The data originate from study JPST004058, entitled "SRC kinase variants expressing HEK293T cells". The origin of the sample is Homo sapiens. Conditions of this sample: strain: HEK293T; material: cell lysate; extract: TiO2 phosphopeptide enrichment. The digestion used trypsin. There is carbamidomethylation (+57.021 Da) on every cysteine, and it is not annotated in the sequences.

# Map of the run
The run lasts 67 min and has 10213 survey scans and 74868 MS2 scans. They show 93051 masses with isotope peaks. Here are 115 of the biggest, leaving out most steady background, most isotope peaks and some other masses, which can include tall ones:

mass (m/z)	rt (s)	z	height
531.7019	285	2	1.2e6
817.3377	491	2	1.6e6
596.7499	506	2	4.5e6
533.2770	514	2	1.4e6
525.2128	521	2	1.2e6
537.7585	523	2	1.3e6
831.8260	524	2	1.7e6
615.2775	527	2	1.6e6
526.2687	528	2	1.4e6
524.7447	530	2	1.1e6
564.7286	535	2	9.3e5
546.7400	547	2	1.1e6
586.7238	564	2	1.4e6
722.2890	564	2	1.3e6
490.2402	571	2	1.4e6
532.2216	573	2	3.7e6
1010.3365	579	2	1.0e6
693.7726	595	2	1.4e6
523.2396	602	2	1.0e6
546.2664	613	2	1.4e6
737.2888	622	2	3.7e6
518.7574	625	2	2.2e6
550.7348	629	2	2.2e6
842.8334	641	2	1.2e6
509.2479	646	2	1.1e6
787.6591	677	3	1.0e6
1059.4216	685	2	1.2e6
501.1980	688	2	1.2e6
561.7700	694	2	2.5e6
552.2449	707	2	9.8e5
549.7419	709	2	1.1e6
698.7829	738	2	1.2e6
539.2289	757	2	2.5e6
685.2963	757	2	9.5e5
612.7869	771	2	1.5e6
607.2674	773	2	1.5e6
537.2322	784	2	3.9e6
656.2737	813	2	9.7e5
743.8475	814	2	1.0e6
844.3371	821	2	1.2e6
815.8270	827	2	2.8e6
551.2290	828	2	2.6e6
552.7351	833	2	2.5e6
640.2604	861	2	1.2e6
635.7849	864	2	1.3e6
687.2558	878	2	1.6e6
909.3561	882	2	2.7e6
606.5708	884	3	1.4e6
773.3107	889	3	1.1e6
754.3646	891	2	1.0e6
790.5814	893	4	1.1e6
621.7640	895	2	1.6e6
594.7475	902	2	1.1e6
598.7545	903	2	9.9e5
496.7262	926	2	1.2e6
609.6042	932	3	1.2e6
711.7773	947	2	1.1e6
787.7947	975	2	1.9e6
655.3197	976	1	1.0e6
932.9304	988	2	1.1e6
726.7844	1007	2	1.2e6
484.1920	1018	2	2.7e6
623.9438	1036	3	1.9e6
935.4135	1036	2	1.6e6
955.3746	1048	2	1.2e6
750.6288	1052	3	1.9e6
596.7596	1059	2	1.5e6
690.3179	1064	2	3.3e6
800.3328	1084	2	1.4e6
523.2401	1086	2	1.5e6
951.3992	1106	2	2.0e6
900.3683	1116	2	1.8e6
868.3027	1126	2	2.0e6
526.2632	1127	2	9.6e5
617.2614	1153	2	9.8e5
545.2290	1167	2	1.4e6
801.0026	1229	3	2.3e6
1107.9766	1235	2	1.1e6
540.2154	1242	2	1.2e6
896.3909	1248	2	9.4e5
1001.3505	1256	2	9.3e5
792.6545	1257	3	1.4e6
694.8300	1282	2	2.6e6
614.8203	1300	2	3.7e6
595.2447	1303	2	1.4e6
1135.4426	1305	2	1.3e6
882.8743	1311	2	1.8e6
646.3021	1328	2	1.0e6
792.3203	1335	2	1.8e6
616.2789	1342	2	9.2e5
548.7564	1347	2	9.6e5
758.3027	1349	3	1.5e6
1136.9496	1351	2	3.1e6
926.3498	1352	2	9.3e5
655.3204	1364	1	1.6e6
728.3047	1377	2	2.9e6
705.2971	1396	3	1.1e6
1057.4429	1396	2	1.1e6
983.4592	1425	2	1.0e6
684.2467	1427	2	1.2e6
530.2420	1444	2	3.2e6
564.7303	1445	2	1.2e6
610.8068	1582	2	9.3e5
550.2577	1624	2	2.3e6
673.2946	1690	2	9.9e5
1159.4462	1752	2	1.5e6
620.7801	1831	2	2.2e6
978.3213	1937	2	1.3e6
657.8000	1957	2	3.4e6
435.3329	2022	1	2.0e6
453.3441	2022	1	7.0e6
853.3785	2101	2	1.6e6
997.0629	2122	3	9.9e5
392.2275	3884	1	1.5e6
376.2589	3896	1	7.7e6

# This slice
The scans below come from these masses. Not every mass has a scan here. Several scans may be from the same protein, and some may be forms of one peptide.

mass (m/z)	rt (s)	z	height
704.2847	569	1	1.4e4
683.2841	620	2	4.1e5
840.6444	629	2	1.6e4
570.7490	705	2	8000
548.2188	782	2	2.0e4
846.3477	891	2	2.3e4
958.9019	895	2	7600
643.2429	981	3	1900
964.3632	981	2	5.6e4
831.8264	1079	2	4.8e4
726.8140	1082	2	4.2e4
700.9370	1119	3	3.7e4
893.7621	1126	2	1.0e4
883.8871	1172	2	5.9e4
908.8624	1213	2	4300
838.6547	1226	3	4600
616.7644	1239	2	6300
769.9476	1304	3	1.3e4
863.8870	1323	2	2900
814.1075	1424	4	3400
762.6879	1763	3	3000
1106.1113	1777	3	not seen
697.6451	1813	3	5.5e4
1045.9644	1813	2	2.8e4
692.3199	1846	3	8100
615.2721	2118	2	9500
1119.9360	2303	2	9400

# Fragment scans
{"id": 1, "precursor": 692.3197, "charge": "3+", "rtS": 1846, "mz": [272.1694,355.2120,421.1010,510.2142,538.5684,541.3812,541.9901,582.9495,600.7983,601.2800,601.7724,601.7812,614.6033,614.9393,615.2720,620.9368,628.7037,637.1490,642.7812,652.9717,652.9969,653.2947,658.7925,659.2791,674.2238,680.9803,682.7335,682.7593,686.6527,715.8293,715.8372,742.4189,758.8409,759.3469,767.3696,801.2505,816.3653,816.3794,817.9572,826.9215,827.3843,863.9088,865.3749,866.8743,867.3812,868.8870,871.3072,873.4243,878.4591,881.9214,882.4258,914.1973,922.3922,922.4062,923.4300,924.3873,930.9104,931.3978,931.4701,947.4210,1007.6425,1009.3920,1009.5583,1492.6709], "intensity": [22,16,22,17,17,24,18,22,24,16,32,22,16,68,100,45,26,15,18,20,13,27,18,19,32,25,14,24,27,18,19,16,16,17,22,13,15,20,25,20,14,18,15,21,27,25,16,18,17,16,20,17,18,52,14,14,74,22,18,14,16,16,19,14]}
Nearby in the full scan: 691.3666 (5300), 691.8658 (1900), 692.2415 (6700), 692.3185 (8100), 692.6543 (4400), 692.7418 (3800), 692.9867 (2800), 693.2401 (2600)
Rank 1: TLQTDSIDSFETQRT[Phospho]PR
Confidence: 0.85
Other possibilities: TLQTDSIDS[Phospho]FETQRTPR (confidence 0.10); TLQTDSIDSFET[Phospho]QRTPR (confidence 0.05)
Protein: Retinoblastoma-associated protein (RB1, P06400)
Fragment annotation, taking the likeliest candidate:
y2 272.1694
y9++ 601.2800
y10++ 658.7925
y12++ 758.8409
y13++ 816.3653
y14++ 866.8743
y15++ 930.9104
y3-H3PO4 355.2120
y13-H3PO4++ 767.3696
y15-H3PO4++ 881.9214
y15-NH3++ 922.3922
p-NH3+++ 686.6527
y9++ iso1 601.7812
y12++ iso1 759.3469
y14++ iso1 867.3812
y15-H3PO4++ iso1 882.4258

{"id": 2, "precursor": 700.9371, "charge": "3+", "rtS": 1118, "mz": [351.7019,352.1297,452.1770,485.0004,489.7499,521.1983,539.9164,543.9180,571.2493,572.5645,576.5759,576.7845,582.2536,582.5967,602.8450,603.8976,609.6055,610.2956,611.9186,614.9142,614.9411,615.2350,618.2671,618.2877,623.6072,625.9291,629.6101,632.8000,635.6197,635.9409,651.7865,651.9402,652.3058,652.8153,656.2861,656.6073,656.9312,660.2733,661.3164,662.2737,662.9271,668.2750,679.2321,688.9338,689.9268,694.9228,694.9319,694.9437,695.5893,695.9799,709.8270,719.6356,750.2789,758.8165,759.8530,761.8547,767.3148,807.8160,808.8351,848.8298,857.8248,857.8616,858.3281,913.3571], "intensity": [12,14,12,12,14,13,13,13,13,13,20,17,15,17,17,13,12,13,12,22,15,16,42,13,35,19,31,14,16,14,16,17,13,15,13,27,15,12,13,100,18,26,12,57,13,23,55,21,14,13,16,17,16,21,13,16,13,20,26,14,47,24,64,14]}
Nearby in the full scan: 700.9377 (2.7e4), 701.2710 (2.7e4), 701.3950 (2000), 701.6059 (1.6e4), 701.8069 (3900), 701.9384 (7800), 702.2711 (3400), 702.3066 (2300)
Rank 1: EEQT[Phospho]DTS[Phospho]DGESVTHHIR
Confidence: 0.30
Other possibilities: EEQTDT[Phospho]S[Phospho]DGESVTHHIR (confidence 0.20); EEQT[Phospho]DTSDGES[Phospho]VTHHIR (confidence 0.10); EEQTDT[Phospho]SDGES[Phospho]VTHHIR (confidence 0.10)
Protein: Guanine nucleotide-binding protein-like 1 (GNL1, P36915), if the peptide is right
Fragment annotation, taking the likeliest candidate:
y8++ 489.7499
y13++ 767.3148
y14++ 857.8248
y11-H3PO4++ 610.2956
y13-NH3++ 758.8165
y14-H3PO4++ 808.8351
y14-H2O++ 848.8298
y15-NH3++ 913.3571
b15-H3PO4++ 858.3281
p-H3PO4+++ 668.2750
p-H2O+++ 694.9319

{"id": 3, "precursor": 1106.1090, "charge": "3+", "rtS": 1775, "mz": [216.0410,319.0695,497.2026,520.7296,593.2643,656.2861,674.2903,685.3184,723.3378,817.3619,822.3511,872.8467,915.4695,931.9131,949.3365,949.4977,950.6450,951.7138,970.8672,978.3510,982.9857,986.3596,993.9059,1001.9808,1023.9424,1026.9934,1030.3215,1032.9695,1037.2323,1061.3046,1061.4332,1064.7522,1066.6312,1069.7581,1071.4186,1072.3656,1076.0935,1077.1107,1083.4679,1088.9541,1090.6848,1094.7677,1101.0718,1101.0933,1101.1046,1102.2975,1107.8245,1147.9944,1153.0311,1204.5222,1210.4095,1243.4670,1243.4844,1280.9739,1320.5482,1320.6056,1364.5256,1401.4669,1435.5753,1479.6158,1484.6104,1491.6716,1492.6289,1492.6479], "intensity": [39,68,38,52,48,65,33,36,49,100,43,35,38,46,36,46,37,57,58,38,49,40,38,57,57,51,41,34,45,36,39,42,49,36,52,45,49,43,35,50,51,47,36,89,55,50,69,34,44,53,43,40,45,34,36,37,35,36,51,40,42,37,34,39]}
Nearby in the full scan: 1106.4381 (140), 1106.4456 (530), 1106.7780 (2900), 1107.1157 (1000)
Rank 1: not identified

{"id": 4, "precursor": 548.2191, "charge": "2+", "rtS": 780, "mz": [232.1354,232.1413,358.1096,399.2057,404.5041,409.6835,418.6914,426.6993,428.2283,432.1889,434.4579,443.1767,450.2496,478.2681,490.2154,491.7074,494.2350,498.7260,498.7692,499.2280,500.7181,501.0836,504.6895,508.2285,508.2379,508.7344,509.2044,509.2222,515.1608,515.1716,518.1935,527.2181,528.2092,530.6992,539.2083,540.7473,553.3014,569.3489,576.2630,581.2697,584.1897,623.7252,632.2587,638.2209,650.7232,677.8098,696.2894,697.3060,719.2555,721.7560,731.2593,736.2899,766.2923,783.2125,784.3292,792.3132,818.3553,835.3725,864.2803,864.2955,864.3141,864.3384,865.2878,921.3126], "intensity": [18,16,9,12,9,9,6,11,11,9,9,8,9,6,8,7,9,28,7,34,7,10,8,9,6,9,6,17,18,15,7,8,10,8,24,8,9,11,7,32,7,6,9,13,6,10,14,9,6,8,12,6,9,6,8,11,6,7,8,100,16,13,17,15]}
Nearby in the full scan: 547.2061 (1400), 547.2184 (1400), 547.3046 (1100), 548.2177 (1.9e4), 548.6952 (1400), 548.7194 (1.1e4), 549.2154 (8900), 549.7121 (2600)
Rank 1: Y[Phospho]RDSFDGR
Confidence: 0.99
Other possibilities: none
Protein: Nuclear receptor coactivator 5 (NCOA5, Q9HCD5)
Fragment annotation:
y2 232.1413
y4 494.2350
y5 581.2697
y6 696.2894
y7++ 426.6993
b3 515.1608
b6 864.2955
b7 921.3126
y7-NH3 835.3725
b4-H2O 584.1897
b5-H2O 731.2593
p-H3PO4++ 499.2280
p-H2O++ 539.2083

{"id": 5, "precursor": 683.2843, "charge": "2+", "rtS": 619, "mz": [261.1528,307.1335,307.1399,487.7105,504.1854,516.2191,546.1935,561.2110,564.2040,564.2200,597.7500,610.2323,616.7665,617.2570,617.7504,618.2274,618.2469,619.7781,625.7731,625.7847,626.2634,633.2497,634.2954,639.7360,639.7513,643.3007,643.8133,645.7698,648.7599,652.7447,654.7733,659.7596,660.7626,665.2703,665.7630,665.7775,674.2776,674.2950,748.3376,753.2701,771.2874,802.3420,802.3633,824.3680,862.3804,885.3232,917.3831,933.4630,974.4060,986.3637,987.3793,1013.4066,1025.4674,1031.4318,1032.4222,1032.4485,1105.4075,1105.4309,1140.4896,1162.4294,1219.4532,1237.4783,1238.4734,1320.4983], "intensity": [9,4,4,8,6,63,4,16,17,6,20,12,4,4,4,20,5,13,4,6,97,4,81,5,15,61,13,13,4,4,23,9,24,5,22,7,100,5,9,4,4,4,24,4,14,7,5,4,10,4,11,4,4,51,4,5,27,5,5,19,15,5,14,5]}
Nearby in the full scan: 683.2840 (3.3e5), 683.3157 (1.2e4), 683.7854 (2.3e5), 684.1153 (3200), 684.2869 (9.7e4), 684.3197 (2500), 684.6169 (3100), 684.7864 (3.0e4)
Rank 1: no peptide assigned

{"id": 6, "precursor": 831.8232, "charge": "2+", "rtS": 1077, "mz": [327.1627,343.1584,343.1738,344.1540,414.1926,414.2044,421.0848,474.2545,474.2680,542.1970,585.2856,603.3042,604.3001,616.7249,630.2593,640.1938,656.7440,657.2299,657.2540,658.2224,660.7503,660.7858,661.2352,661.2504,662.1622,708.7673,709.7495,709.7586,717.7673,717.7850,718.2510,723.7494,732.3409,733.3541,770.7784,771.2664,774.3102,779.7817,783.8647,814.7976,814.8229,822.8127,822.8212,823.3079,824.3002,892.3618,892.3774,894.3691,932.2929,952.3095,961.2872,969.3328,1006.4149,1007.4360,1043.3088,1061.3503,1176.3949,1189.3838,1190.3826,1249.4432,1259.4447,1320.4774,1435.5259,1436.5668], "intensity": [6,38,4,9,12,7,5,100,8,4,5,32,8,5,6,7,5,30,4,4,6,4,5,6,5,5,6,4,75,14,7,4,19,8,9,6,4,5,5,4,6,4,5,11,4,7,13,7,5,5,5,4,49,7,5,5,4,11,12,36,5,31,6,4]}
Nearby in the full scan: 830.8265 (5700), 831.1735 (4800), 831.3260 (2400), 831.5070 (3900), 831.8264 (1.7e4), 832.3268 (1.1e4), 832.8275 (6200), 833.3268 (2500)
Rank 1: DINAY[Phospho]NCEEPTEK
Confidence: 0.99
Other possibilities: none
Protein: Peroxiredoxin-6 (PRDX6, P30041)
Fragment annotation:
y4 474.2545
y5 603.3042
y6 732.3409
y7 892.3774
y8 1006.4149
y9 1249.4432
y10 1320.4774
y10++ 660.7503
y11++ 717.7673
y12++ 774.3102
b3 343.1584
b4 414.1926
b5 657.2299
b6 771.2664
b9 1189.3838
y5-H2O 585.2856
y11-H2O++ 708.7673
b5-NH3 640.1938
b8-NH3 1043.3088
p-H2O++ 822.8127
p-NH3++ 823.3079
int INAY[Phospho] 542.1970
y10++ iso1 661.2504
b9 iso1 1190.3826

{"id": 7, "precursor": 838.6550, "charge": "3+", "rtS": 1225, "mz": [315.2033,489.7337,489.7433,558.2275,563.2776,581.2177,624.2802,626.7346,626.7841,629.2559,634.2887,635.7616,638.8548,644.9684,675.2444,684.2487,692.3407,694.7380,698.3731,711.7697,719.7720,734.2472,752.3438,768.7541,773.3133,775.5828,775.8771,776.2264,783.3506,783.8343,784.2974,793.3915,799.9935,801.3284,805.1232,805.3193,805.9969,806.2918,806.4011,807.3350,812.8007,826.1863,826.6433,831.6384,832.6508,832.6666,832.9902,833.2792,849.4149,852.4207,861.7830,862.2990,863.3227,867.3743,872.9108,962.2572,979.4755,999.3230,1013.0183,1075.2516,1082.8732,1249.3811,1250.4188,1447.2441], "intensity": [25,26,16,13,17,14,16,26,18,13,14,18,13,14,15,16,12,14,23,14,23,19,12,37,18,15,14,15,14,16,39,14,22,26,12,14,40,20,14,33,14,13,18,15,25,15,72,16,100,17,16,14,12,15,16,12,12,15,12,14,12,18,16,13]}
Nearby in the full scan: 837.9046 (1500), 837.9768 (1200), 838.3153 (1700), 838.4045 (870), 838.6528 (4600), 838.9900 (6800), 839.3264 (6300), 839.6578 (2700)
Rank 1: unknown

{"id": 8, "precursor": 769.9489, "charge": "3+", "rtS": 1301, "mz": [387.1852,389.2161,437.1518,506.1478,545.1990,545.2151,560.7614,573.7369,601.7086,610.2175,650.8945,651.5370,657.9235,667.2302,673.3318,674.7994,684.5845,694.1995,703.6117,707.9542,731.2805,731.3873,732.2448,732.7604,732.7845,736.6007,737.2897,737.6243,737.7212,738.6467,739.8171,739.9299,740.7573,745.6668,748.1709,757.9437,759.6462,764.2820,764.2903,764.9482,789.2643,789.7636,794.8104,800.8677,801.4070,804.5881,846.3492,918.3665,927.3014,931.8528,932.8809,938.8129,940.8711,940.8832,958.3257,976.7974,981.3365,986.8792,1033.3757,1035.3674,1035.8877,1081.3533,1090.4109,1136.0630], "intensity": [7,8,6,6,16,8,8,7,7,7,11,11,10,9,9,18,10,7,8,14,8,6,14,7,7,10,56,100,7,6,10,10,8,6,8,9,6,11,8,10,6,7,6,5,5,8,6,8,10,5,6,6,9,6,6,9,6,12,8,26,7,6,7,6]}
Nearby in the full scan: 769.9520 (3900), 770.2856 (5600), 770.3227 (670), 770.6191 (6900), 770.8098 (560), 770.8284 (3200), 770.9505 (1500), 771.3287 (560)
Rank 1: THHCS[Phospho]EEKEDEDY[Phospho]MPIK
Confidence: 0.85
Other possibilities: T[Phospho]HHCSEEKEDEDY[Phospho]MPIK (confidence 0.10)
Protein: Peptidyl-prolyl cis-trans isomerase-like 4 (PPIL4, Q8WUA2)
Fragment annotation, taking the likeliest candidate:
y6 846.3492
y8 1090.4109
y15++ 1035.3674
b8++ 545.1990
b10++ 667.2302
b12++ 789.2643
b16++ 1081.3533
y12-NH3++ 794.8104
y14-NH3++ 958.3257
b14-H3PO4++ 927.3014
p-H3PO4+++ 737.2897
p-NH3+++ 764.2820
int EEK 387.1852
p-H3PO4+++ iso1 737.6243
b12++ iso1 789.7636

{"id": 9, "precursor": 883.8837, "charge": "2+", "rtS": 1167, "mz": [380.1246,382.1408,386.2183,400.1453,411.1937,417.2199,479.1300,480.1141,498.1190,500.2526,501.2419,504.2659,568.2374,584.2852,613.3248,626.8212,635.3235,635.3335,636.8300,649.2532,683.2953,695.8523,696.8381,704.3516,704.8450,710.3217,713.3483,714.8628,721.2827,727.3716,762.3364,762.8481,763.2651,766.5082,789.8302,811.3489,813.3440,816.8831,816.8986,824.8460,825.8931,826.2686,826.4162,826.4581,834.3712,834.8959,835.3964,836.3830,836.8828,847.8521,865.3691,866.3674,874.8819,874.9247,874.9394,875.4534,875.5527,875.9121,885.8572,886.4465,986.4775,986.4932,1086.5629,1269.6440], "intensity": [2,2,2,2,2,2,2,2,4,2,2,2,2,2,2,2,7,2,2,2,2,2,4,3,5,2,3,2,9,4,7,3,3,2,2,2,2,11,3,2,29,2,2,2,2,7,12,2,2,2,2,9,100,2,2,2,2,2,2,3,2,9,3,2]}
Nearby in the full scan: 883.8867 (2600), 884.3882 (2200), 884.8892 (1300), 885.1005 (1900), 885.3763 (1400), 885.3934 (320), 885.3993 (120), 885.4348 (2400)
Rank 1: ENSS[Phospho]PSVTSANLDHTK
Confidence: 0.80
Other possibilities: none
Protein: Cyclin-K (CCNK, O75909), if the peptide is right
Fragment annotation:
y4 500.2526
y5 613.3248
y6 727.3716
y9 986.4932
y12 1269.6440
y12++ 635.3235
y14++ 762.3364
b4 498.1190
y12-NH3++ 626.8212
y13-NH3++ 710.3217
y14-H3PO4++ 713.3483
b4-H3PO4 400.1453
b4-H2O 480.1141
b7-H3PO4 683.2953
b7-H2O 763.2651
p-H3PO4++ 834.8959
p-H2O++ 874.8819
p-H3PO4++ iso1 835.3964

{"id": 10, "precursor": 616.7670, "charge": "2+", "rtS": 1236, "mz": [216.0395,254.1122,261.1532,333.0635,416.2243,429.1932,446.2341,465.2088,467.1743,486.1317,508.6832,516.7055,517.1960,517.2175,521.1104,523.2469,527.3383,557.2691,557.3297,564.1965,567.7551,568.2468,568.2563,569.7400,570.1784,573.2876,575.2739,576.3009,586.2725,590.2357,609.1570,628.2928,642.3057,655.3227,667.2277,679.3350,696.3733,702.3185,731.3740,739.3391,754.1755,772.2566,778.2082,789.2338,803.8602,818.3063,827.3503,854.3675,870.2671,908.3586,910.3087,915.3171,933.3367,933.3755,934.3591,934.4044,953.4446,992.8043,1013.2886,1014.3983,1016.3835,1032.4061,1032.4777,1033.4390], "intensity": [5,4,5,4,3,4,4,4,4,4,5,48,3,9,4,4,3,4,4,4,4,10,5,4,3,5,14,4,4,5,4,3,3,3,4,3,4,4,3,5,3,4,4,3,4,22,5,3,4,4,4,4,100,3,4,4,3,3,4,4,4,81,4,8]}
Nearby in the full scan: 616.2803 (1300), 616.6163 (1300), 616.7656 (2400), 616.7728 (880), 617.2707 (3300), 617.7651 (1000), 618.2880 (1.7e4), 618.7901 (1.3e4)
Rank 1: SLVDY[Phospho]ENANK
Confidence: 0.99
Other possibilities: none
Protein: Sorting nexin-6 (SNX6, Q9UNH7)
Fragment annotation:
y2 261.1532
y4 446.2341
y5 575.2739
y6 818.3063
y7 933.3367
y7++ 467.1743
y8 1032.4061
y8++ 516.7055
y5-H2O 557.2691
y7-H2O 915.3171
y8-H2O 1014.3983
imm Y(ph) 216.0395

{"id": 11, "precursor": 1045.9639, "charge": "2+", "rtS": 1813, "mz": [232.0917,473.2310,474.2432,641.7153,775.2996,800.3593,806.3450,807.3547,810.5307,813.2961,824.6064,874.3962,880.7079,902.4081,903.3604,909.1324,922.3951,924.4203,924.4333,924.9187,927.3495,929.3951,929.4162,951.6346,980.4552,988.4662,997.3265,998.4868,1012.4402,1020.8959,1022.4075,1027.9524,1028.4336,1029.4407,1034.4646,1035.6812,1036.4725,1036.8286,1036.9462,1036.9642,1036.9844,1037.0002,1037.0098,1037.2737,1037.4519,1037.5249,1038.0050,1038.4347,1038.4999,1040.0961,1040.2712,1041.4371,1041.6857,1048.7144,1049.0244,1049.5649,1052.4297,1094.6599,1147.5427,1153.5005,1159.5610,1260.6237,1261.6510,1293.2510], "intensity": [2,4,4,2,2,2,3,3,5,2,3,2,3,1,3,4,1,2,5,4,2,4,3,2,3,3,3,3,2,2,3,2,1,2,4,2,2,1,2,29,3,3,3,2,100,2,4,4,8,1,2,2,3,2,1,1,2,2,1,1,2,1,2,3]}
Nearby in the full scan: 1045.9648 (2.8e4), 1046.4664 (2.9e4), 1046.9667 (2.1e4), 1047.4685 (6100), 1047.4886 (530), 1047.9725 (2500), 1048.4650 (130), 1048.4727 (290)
Rank 1: QDTKY[Phospho]DLILDEQAEDSK
Confidence: 0.99
Other possibilities: none
Protein: Peptidyl-prolyl cis-trans isomerase-like 4 (PPIL4, Q8WUA2)
Fragment annotation:
y7 806.3450
y9 1034.4646
y10 1147.5427
y11 1260.6237
y15++ 924.4203
b4 473.2310
b13++ 807.3547
b15++ 929.3951
y8-H2O 903.3604
b6-H2O 813.2961
b7-NH3 927.3495
b9-NH3 1153.5005
p-H2O++ 1036.9642
p-NH3++ 1037.4519
y15++ iso1 924.9187

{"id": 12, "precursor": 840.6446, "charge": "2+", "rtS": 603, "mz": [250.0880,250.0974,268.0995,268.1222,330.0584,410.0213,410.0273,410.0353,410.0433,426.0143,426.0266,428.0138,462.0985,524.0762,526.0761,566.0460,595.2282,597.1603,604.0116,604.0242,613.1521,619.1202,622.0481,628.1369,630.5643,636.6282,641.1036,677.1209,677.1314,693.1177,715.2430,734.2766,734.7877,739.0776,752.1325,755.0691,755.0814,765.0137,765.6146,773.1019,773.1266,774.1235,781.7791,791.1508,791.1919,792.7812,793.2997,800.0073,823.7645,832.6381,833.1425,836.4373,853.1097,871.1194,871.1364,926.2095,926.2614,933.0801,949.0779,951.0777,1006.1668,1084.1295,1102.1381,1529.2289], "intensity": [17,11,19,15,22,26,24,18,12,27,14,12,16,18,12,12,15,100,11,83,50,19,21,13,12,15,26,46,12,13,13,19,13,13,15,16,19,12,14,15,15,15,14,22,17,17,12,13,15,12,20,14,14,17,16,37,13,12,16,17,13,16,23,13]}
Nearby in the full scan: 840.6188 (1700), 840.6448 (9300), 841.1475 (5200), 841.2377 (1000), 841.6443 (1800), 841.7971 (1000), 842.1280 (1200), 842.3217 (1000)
Rank 1: not identified

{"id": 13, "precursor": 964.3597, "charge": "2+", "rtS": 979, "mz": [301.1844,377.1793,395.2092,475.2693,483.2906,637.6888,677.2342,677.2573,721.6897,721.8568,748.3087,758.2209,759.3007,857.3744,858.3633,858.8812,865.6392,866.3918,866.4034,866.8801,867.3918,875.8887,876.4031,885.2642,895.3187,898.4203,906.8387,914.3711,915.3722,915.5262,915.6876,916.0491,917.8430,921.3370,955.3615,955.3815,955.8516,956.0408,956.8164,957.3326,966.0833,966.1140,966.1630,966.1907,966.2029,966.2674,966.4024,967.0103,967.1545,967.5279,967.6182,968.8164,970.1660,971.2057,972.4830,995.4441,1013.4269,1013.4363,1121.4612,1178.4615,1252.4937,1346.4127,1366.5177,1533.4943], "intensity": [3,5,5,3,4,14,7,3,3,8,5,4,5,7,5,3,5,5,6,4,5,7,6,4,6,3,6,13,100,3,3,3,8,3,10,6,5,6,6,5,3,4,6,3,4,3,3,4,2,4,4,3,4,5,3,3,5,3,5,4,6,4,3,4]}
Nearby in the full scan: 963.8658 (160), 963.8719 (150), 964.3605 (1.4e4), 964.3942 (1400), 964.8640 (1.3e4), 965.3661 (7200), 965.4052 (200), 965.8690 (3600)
Rank 1: RTHS[Phospho]DAS[Phospho]DDEAFTTSK
Confidence: 0.85
Other possibilities: none
Protein: Rho GTPase-activating protein 5 (ARHGAP5, Q13017)
Fragment annotation:
y8 898.4203
y9 1013.4363
y12 1366.5177
y13 1533.4943
b3 395.2092
b5 677.2342
b10++ 637.6888
y9-H2O 995.4441
p-H3PO4++ 915.3722
p-H2O++ 955.3615
p-NH3++ 955.8516

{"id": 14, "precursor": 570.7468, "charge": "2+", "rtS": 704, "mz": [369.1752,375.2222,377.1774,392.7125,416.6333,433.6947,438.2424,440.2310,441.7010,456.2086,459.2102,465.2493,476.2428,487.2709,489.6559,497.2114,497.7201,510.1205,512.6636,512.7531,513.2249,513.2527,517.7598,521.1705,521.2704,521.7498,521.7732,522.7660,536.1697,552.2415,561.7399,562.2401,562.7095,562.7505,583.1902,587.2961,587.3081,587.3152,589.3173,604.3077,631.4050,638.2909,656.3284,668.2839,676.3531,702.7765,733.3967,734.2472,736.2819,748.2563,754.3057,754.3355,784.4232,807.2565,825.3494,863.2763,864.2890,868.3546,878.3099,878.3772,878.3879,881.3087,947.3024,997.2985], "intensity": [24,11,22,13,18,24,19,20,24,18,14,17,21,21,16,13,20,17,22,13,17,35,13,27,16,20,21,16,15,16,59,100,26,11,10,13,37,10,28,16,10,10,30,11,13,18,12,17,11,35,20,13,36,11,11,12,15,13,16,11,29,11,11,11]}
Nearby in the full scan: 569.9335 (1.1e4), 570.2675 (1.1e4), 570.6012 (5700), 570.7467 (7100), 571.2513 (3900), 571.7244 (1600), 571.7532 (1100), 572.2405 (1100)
Rank 1: EEKS[Phospho]PDDLK
Confidence: 0.99
Other possibilities: none
Protein: M-phase phosphoprotein 8 (MPHOSPH8, Q99549)
Fragment annotation:
y3 375.2222
y5 587.3081
y6 754.3057
y7++ 441.7010
b7 881.3087
y6-H3PO4 656.3284
y6-H2O 736.2819
y7-H3PO4 784.4232
y7-H3PO4++ 392.7125
y8-H2O++ 497.2114
y8-NH3++ 497.7201
b3-H2O 369.1752
b4-H3PO4 456.2086
b4-H2O 536.1697
b6-H3PO4 668.2839
b6-H2O 748.2563
b7-H2O 863.2763
p-H3PO4++ 521.7498
p-H2O++ 561.7399
p-NH3++ 562.2401

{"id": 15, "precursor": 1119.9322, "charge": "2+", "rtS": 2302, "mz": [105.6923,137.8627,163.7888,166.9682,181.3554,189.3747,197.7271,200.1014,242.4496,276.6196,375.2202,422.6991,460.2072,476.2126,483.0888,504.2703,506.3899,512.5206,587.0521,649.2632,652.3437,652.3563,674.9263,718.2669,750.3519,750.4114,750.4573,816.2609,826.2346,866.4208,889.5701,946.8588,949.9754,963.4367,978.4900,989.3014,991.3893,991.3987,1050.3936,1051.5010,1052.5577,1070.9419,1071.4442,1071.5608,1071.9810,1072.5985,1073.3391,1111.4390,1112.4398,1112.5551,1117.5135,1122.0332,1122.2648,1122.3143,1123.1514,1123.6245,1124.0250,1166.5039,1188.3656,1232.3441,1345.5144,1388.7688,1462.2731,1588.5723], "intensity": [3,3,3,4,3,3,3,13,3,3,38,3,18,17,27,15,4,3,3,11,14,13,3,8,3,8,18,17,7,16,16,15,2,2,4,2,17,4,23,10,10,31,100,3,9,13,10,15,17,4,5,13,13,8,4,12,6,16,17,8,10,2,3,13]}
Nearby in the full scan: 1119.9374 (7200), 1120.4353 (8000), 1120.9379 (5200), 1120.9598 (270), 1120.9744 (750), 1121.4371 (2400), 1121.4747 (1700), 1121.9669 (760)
Rank 1: GAEAFGDS[Phospho]EEDGEDVFEVEK
Confidence: 0.90
Other possibilities: none
Protein: M-phase phosphoprotein 8 (MPHOSPH8, Q99549)
Fragment annotation:
y3 375.2202
y4 504.2703
y6 750.4114
y9 1051.5010
y10 1166.5039
y17++ 991.3893
b5 476.2126
b10 1073.3391
b11 1188.3656
y16-H2O++ 946.8588
p-H3PO4++ 1070.9419
p-NH3++ 1111.4390

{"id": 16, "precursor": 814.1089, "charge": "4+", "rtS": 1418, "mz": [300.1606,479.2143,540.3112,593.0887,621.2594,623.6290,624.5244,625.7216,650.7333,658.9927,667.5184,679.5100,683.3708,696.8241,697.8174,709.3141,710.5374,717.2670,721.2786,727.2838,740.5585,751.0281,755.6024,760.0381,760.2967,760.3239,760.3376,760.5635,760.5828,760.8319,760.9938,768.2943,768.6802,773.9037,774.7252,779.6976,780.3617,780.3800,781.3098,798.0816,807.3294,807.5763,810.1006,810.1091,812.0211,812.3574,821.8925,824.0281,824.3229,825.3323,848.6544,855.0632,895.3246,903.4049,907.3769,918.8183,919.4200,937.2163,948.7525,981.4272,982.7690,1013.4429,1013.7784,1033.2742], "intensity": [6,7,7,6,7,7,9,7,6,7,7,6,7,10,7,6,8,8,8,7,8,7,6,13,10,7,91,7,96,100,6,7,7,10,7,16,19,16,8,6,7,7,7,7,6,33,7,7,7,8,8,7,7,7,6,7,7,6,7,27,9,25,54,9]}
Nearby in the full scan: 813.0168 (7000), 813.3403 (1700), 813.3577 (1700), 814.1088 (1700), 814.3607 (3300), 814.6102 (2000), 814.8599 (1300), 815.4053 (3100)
Rank 1: not identified

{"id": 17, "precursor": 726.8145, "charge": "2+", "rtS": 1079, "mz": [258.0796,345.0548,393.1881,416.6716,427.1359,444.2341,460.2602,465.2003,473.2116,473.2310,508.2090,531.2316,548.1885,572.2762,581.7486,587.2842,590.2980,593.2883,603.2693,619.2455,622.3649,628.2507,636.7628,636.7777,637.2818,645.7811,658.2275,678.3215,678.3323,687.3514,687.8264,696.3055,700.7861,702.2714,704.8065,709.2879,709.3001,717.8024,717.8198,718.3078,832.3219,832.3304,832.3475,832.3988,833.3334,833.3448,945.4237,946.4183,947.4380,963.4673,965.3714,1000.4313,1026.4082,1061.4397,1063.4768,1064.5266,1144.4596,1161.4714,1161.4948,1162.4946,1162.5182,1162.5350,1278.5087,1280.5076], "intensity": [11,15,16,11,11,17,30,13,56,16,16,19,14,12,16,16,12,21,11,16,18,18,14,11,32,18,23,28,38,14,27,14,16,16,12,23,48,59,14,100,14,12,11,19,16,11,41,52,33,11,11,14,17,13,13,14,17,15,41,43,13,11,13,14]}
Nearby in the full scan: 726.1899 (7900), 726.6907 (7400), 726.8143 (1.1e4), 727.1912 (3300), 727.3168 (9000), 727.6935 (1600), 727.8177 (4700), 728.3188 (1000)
Rank 1: YQTDLY[Phospho]ERER
Confidence: 0.99
Other possibilities: none
Protein: Peptidyl-prolyl cis-trans isomerase-like 4 (PPIL4, Q8WUA2)
Fragment annotation:
y3 460.2602
y5 832.3304
y5++ 416.6716
y6 945.4237
y6++ 473.2116
y8 1161.4948
b4 508.2090
b9 1278.5087
y4-NH3 572.2762
y8-NH3 1144.4596
y9-NH3++ 636.7628
b5-H2O 603.2693
p-H2O++ 717.8024
p-NH3++ 718.3078
int Y[Phospho]ERE 658.2275
y8 iso1 1162.4946

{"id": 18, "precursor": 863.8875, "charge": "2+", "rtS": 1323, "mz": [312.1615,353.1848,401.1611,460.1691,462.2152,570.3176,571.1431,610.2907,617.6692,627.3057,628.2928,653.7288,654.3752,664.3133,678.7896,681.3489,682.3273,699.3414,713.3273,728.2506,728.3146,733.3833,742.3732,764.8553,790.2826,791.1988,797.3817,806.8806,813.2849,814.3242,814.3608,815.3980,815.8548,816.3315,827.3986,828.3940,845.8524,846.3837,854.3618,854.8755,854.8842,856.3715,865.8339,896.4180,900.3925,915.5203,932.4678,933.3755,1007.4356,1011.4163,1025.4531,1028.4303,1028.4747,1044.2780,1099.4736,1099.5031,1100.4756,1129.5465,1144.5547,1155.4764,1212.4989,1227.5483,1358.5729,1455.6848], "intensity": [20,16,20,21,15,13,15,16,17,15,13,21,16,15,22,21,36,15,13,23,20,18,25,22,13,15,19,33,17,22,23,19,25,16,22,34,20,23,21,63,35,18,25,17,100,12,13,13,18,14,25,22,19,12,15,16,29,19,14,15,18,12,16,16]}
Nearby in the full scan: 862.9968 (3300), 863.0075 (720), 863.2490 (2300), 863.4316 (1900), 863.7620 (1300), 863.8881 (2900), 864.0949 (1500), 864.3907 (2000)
Rank 1: EAAVEQAQSETS[Phospho]LGAR
Confidence: 0.40
Other possibilities: EAAVEQAQS[Phospho]ETSLGAR (confidence 0.35); EAAVEQAQSET[Phospho]SLGAR (confidence 0.10)
Protein: Isoform C of DnaJ homolog subfamily B member 6 (DNAJB6, O75190-3)
Fragment annotation, taking the likeliest candidate:
y8 900.3925
y9 1028.4303
y10 1099.4736
y11 1227.5483
y12++ 678.7896
y13++ 728.3146
b6 628.2928
b7 699.3414
b8 827.3986
y9-NH3 1011.4163
y11-H3PO4 1129.5465
b4-H2O 353.1848
b6-H2O 610.2907
b9-H2O 896.4180
b10-H2O 1025.4531
p-H2O++ 854.8842

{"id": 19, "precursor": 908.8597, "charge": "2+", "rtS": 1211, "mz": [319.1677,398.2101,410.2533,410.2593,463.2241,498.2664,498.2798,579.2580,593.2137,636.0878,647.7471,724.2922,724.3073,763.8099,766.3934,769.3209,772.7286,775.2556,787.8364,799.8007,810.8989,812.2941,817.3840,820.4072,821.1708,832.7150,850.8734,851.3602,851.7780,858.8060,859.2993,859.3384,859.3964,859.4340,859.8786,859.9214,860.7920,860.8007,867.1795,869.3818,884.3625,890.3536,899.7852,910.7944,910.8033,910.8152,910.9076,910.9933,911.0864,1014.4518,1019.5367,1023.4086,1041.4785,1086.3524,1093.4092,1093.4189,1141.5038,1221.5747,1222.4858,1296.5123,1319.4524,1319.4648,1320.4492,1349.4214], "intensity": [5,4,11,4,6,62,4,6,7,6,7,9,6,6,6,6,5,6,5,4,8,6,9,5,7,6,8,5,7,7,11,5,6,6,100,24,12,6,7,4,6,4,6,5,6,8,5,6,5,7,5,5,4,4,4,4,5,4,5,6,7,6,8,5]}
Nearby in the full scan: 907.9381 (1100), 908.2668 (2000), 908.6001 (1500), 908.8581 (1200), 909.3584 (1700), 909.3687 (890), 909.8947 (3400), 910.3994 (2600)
Rank 1: RAS[Phospho]ISEPSDT[Phospho]DPEPR
Confidence: 0.40
Other possibilities: RASIS[Phospho]EPSDT[Phospho]DPEPR (confidence 0.20); RAS[Phospho]ISEPS[Phospho]DTDPEPR (confidence 0.20); RASIS[Phospho]EPS[Phospho]DTDPEPR (confidence 0.10)
Protein: Serine/threonine-protein kinase 11-interacting protein (STK11IP, Q8N1F8)
Fragment annotation, taking the likeliest candidate:
y4 498.2664
y9 1093.4189
b6 724.3073
b9 1023.4086
b11 1319.4524
b4-H3PO4 410.2533
b9-H3PO4++ 463.2241
b13-H3PO4++ 724.2922
p-H3PO4++ 859.8786
b11 iso1 1320.4492

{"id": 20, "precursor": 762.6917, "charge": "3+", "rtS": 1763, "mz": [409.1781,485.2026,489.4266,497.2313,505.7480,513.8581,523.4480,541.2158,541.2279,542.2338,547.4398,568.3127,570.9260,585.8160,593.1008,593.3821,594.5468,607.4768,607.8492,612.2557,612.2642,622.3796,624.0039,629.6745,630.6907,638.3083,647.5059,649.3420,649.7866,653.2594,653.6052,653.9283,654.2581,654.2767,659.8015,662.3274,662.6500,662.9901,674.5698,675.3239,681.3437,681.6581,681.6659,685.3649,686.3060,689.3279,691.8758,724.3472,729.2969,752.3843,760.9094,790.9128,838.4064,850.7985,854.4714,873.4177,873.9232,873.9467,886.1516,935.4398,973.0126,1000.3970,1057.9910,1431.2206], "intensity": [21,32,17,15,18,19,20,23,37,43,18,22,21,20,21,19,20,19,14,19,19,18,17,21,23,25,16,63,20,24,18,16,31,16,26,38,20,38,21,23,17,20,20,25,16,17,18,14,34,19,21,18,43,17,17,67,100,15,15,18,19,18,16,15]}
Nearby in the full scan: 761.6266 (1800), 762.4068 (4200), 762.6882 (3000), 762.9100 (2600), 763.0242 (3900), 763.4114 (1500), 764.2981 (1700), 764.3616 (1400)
Rank 1: DEGPAAAGDGLGRPLGPTPSQS[Phospho]R
Confidence: 0.30
Other possibilities: DEGPAAAGDGLGRPLGPTPS[Phospho]QSR (confidence 0.20); DEGPAAAGDGLGRPLGPT[Phospho]PSQSR (confidence 0.05)
Protein: Solute carrier family 12 member 2 (SLC12A2, P55011), if the peptide is right
Fragment annotation, taking the likeliest candidate:
y5 654.2581
y11++ 638.3083
y17++ 873.4177
y20+++ 662.3274
y22+++ 724.3472
b6 541.2279
b7 612.2642
b15++ 689.3279
y19-H2O++ 935.4398
y17++ iso1 873.9232

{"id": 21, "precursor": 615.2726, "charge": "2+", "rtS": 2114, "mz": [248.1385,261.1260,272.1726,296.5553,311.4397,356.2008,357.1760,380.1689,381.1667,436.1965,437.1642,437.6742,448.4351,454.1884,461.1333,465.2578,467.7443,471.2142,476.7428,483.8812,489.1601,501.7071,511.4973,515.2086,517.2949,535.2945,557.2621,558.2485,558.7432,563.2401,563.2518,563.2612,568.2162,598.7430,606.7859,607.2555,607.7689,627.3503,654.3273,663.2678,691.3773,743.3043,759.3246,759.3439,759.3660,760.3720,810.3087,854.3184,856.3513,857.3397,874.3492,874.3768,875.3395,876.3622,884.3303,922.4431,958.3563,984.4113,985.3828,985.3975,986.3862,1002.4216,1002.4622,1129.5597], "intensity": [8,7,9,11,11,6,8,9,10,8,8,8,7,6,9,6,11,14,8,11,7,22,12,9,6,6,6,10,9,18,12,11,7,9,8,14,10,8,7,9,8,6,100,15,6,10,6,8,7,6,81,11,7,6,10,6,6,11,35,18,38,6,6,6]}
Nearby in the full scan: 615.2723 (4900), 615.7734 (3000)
Rank 1: NLQDPFY[Phospho]PR
Confidence: 0.99
Other possibilities: none
Protein: Transcription elongation factor A protein-like 4 (TCEAL4, Q96EI5) (or a close relative)
Fragment annotation:
y2 272.1726
y3 515.2086
y5 759.3246
y5++ 380.1689
y6 874.3492
y6++ 437.6742
y7 1002.4216
y7++ 501.7071
y8++ 558.2485
b4 471.2142
b7 958.3563
y6-H2O 856.3513
y6-NH3 857.3397
y7-H2O 984.4113
y7-NH3 985.3828
b4-NH3 454.1884
int LQD 357.1760
y7-NH3 iso1 986.3862

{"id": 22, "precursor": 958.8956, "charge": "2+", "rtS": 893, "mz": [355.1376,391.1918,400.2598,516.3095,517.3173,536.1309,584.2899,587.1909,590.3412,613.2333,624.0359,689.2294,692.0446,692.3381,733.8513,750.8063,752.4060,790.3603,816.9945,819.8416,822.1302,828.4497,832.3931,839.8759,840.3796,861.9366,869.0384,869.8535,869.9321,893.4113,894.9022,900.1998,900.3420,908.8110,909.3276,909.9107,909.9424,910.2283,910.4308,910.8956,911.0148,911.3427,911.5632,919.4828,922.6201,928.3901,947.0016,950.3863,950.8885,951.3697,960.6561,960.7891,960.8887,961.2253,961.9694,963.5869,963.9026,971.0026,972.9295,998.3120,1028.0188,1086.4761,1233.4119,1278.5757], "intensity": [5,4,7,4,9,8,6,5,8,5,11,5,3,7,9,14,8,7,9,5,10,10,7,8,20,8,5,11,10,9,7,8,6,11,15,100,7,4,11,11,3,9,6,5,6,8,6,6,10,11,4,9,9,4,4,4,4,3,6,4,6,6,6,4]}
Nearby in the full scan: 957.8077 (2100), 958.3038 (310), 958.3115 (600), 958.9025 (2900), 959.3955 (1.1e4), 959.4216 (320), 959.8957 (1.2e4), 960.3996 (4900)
Rank 1: unknown

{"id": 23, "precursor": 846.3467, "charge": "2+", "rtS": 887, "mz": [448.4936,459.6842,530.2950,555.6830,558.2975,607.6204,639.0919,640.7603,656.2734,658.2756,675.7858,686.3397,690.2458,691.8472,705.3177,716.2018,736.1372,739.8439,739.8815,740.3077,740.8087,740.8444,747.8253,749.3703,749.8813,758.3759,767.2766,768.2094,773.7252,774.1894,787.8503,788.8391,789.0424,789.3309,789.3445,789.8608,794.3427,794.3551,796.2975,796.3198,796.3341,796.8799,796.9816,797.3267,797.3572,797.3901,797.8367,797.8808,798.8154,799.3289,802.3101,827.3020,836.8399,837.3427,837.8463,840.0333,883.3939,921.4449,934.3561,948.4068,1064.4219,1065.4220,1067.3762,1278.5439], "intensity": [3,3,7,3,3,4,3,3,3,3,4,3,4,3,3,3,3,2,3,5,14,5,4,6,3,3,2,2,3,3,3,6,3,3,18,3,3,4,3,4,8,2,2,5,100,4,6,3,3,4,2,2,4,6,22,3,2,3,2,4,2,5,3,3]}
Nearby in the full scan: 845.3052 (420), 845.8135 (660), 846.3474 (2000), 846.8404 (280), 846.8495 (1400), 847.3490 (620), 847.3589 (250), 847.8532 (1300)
Rank 1: DPAGAYRS[Phospho]PS[Phospho]PQGTK
Confidence: 0.55
Other possibilities: DPAGAY[Phospho]RSPS[Phospho]PQGTK (confidence 0.25); DPAGAY[Phospho]RS[Phospho]PSPQGTK (confidence 0.10)
Protein: Proline-rich protein 12 (PRR12, Q9ULL5)
Fragment annotation, taking the likeliest candidate:
y5 530.2950
y7 794.3427
y10++ 640.7603
y13++ 740.3077
y14++ 788.8391
y14-H3PO4++ 739.8439
b10-H3PO4 1064.4219
p-H3PO4++ 797.3572
p-H2O++ 837.3427

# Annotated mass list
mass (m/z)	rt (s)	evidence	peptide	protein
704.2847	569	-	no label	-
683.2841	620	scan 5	no label	-
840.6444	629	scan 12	no label	-
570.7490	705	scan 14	EEKS[Phospho]PDDLK	MPHOSPH8
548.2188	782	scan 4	Y[Phospho]RDSFDGR	NCOA5
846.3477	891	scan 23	DPAGAYRS[Phospho]PS[Phospho]PQGTK (site uncertain)	PRR12
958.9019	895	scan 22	no label	-
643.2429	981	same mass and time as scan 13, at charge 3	RTHS[Phospho]DAS[Phospho]DDEAFTTSK	ARHGAP5
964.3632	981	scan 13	RTHS[Phospho]DAS[Phospho]DDEAFTTSK	ARHGAP5
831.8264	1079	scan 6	DINAY[Phospho]NCEEPTEK	PRDX6
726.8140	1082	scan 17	YQTDLY[Phospho]ERER	PPIL4
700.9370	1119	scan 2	EEQT[Phospho]DTS[Phospho]DGESVTHHIR (only a guess)	GNL1, if the peptide is right
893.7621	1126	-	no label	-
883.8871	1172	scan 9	ENSS[Phospho]PSVTSANLDHTK (uncertain)	CCNK, if the peptide is right
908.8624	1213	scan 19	RAS[Phospho]ISEPSDT[Phospho]DPEPR (site uncertain)	STK11IP
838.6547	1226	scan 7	no label	-
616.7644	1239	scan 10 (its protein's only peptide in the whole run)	SLVDY[Phospho]ENANK	SNX6 (rests on one peptide)
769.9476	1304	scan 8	THHCS[Phospho]EEKEDEDY[Phospho]MPIK (site uncertain)	PPIL4
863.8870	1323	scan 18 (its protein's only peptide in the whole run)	EAAVEQAQSETS[Phospho]LGAR (site uncertain)	DNAJB6 (rests on one peptide)
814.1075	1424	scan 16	no label	-
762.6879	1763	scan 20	DEGPAAAGDGLGRPLGPTPSQS[Phospho]R (only a guess)	SLC12A2, if the peptide is right
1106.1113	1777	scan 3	no label	-
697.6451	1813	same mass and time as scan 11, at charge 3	QDTKY[Phospho]DLILDEQAEDSK	PPIL4
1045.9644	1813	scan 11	QDTKY[Phospho]DLILDEQAEDSK	PPIL4
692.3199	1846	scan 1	TLQTDSIDSFETQRT[Phospho]PR (site uncertain)	RB1
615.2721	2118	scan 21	NLQDPFY[Phospho]PR	TCEAL4 (or a close relative)
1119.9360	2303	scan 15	GAEAFGDS[Phospho]EEDGEDVFEVEK	MPHOSPH8

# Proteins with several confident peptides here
- Scans 8, 11 and 17: 3 peptides of Peptidyl-prolyl cis-trans isomerase-like 4 (PPIL4, Q8WUA2). These scans cover residues 359-375, 389-405 and 461-470 of its 492 residues.
- Scans 14 and 15: 2 peptides of M-phase phosphoprotein 8 (MPHOSPH8, Q99549). These scans cover residues 44-63 and 161-169 of its 860 residues.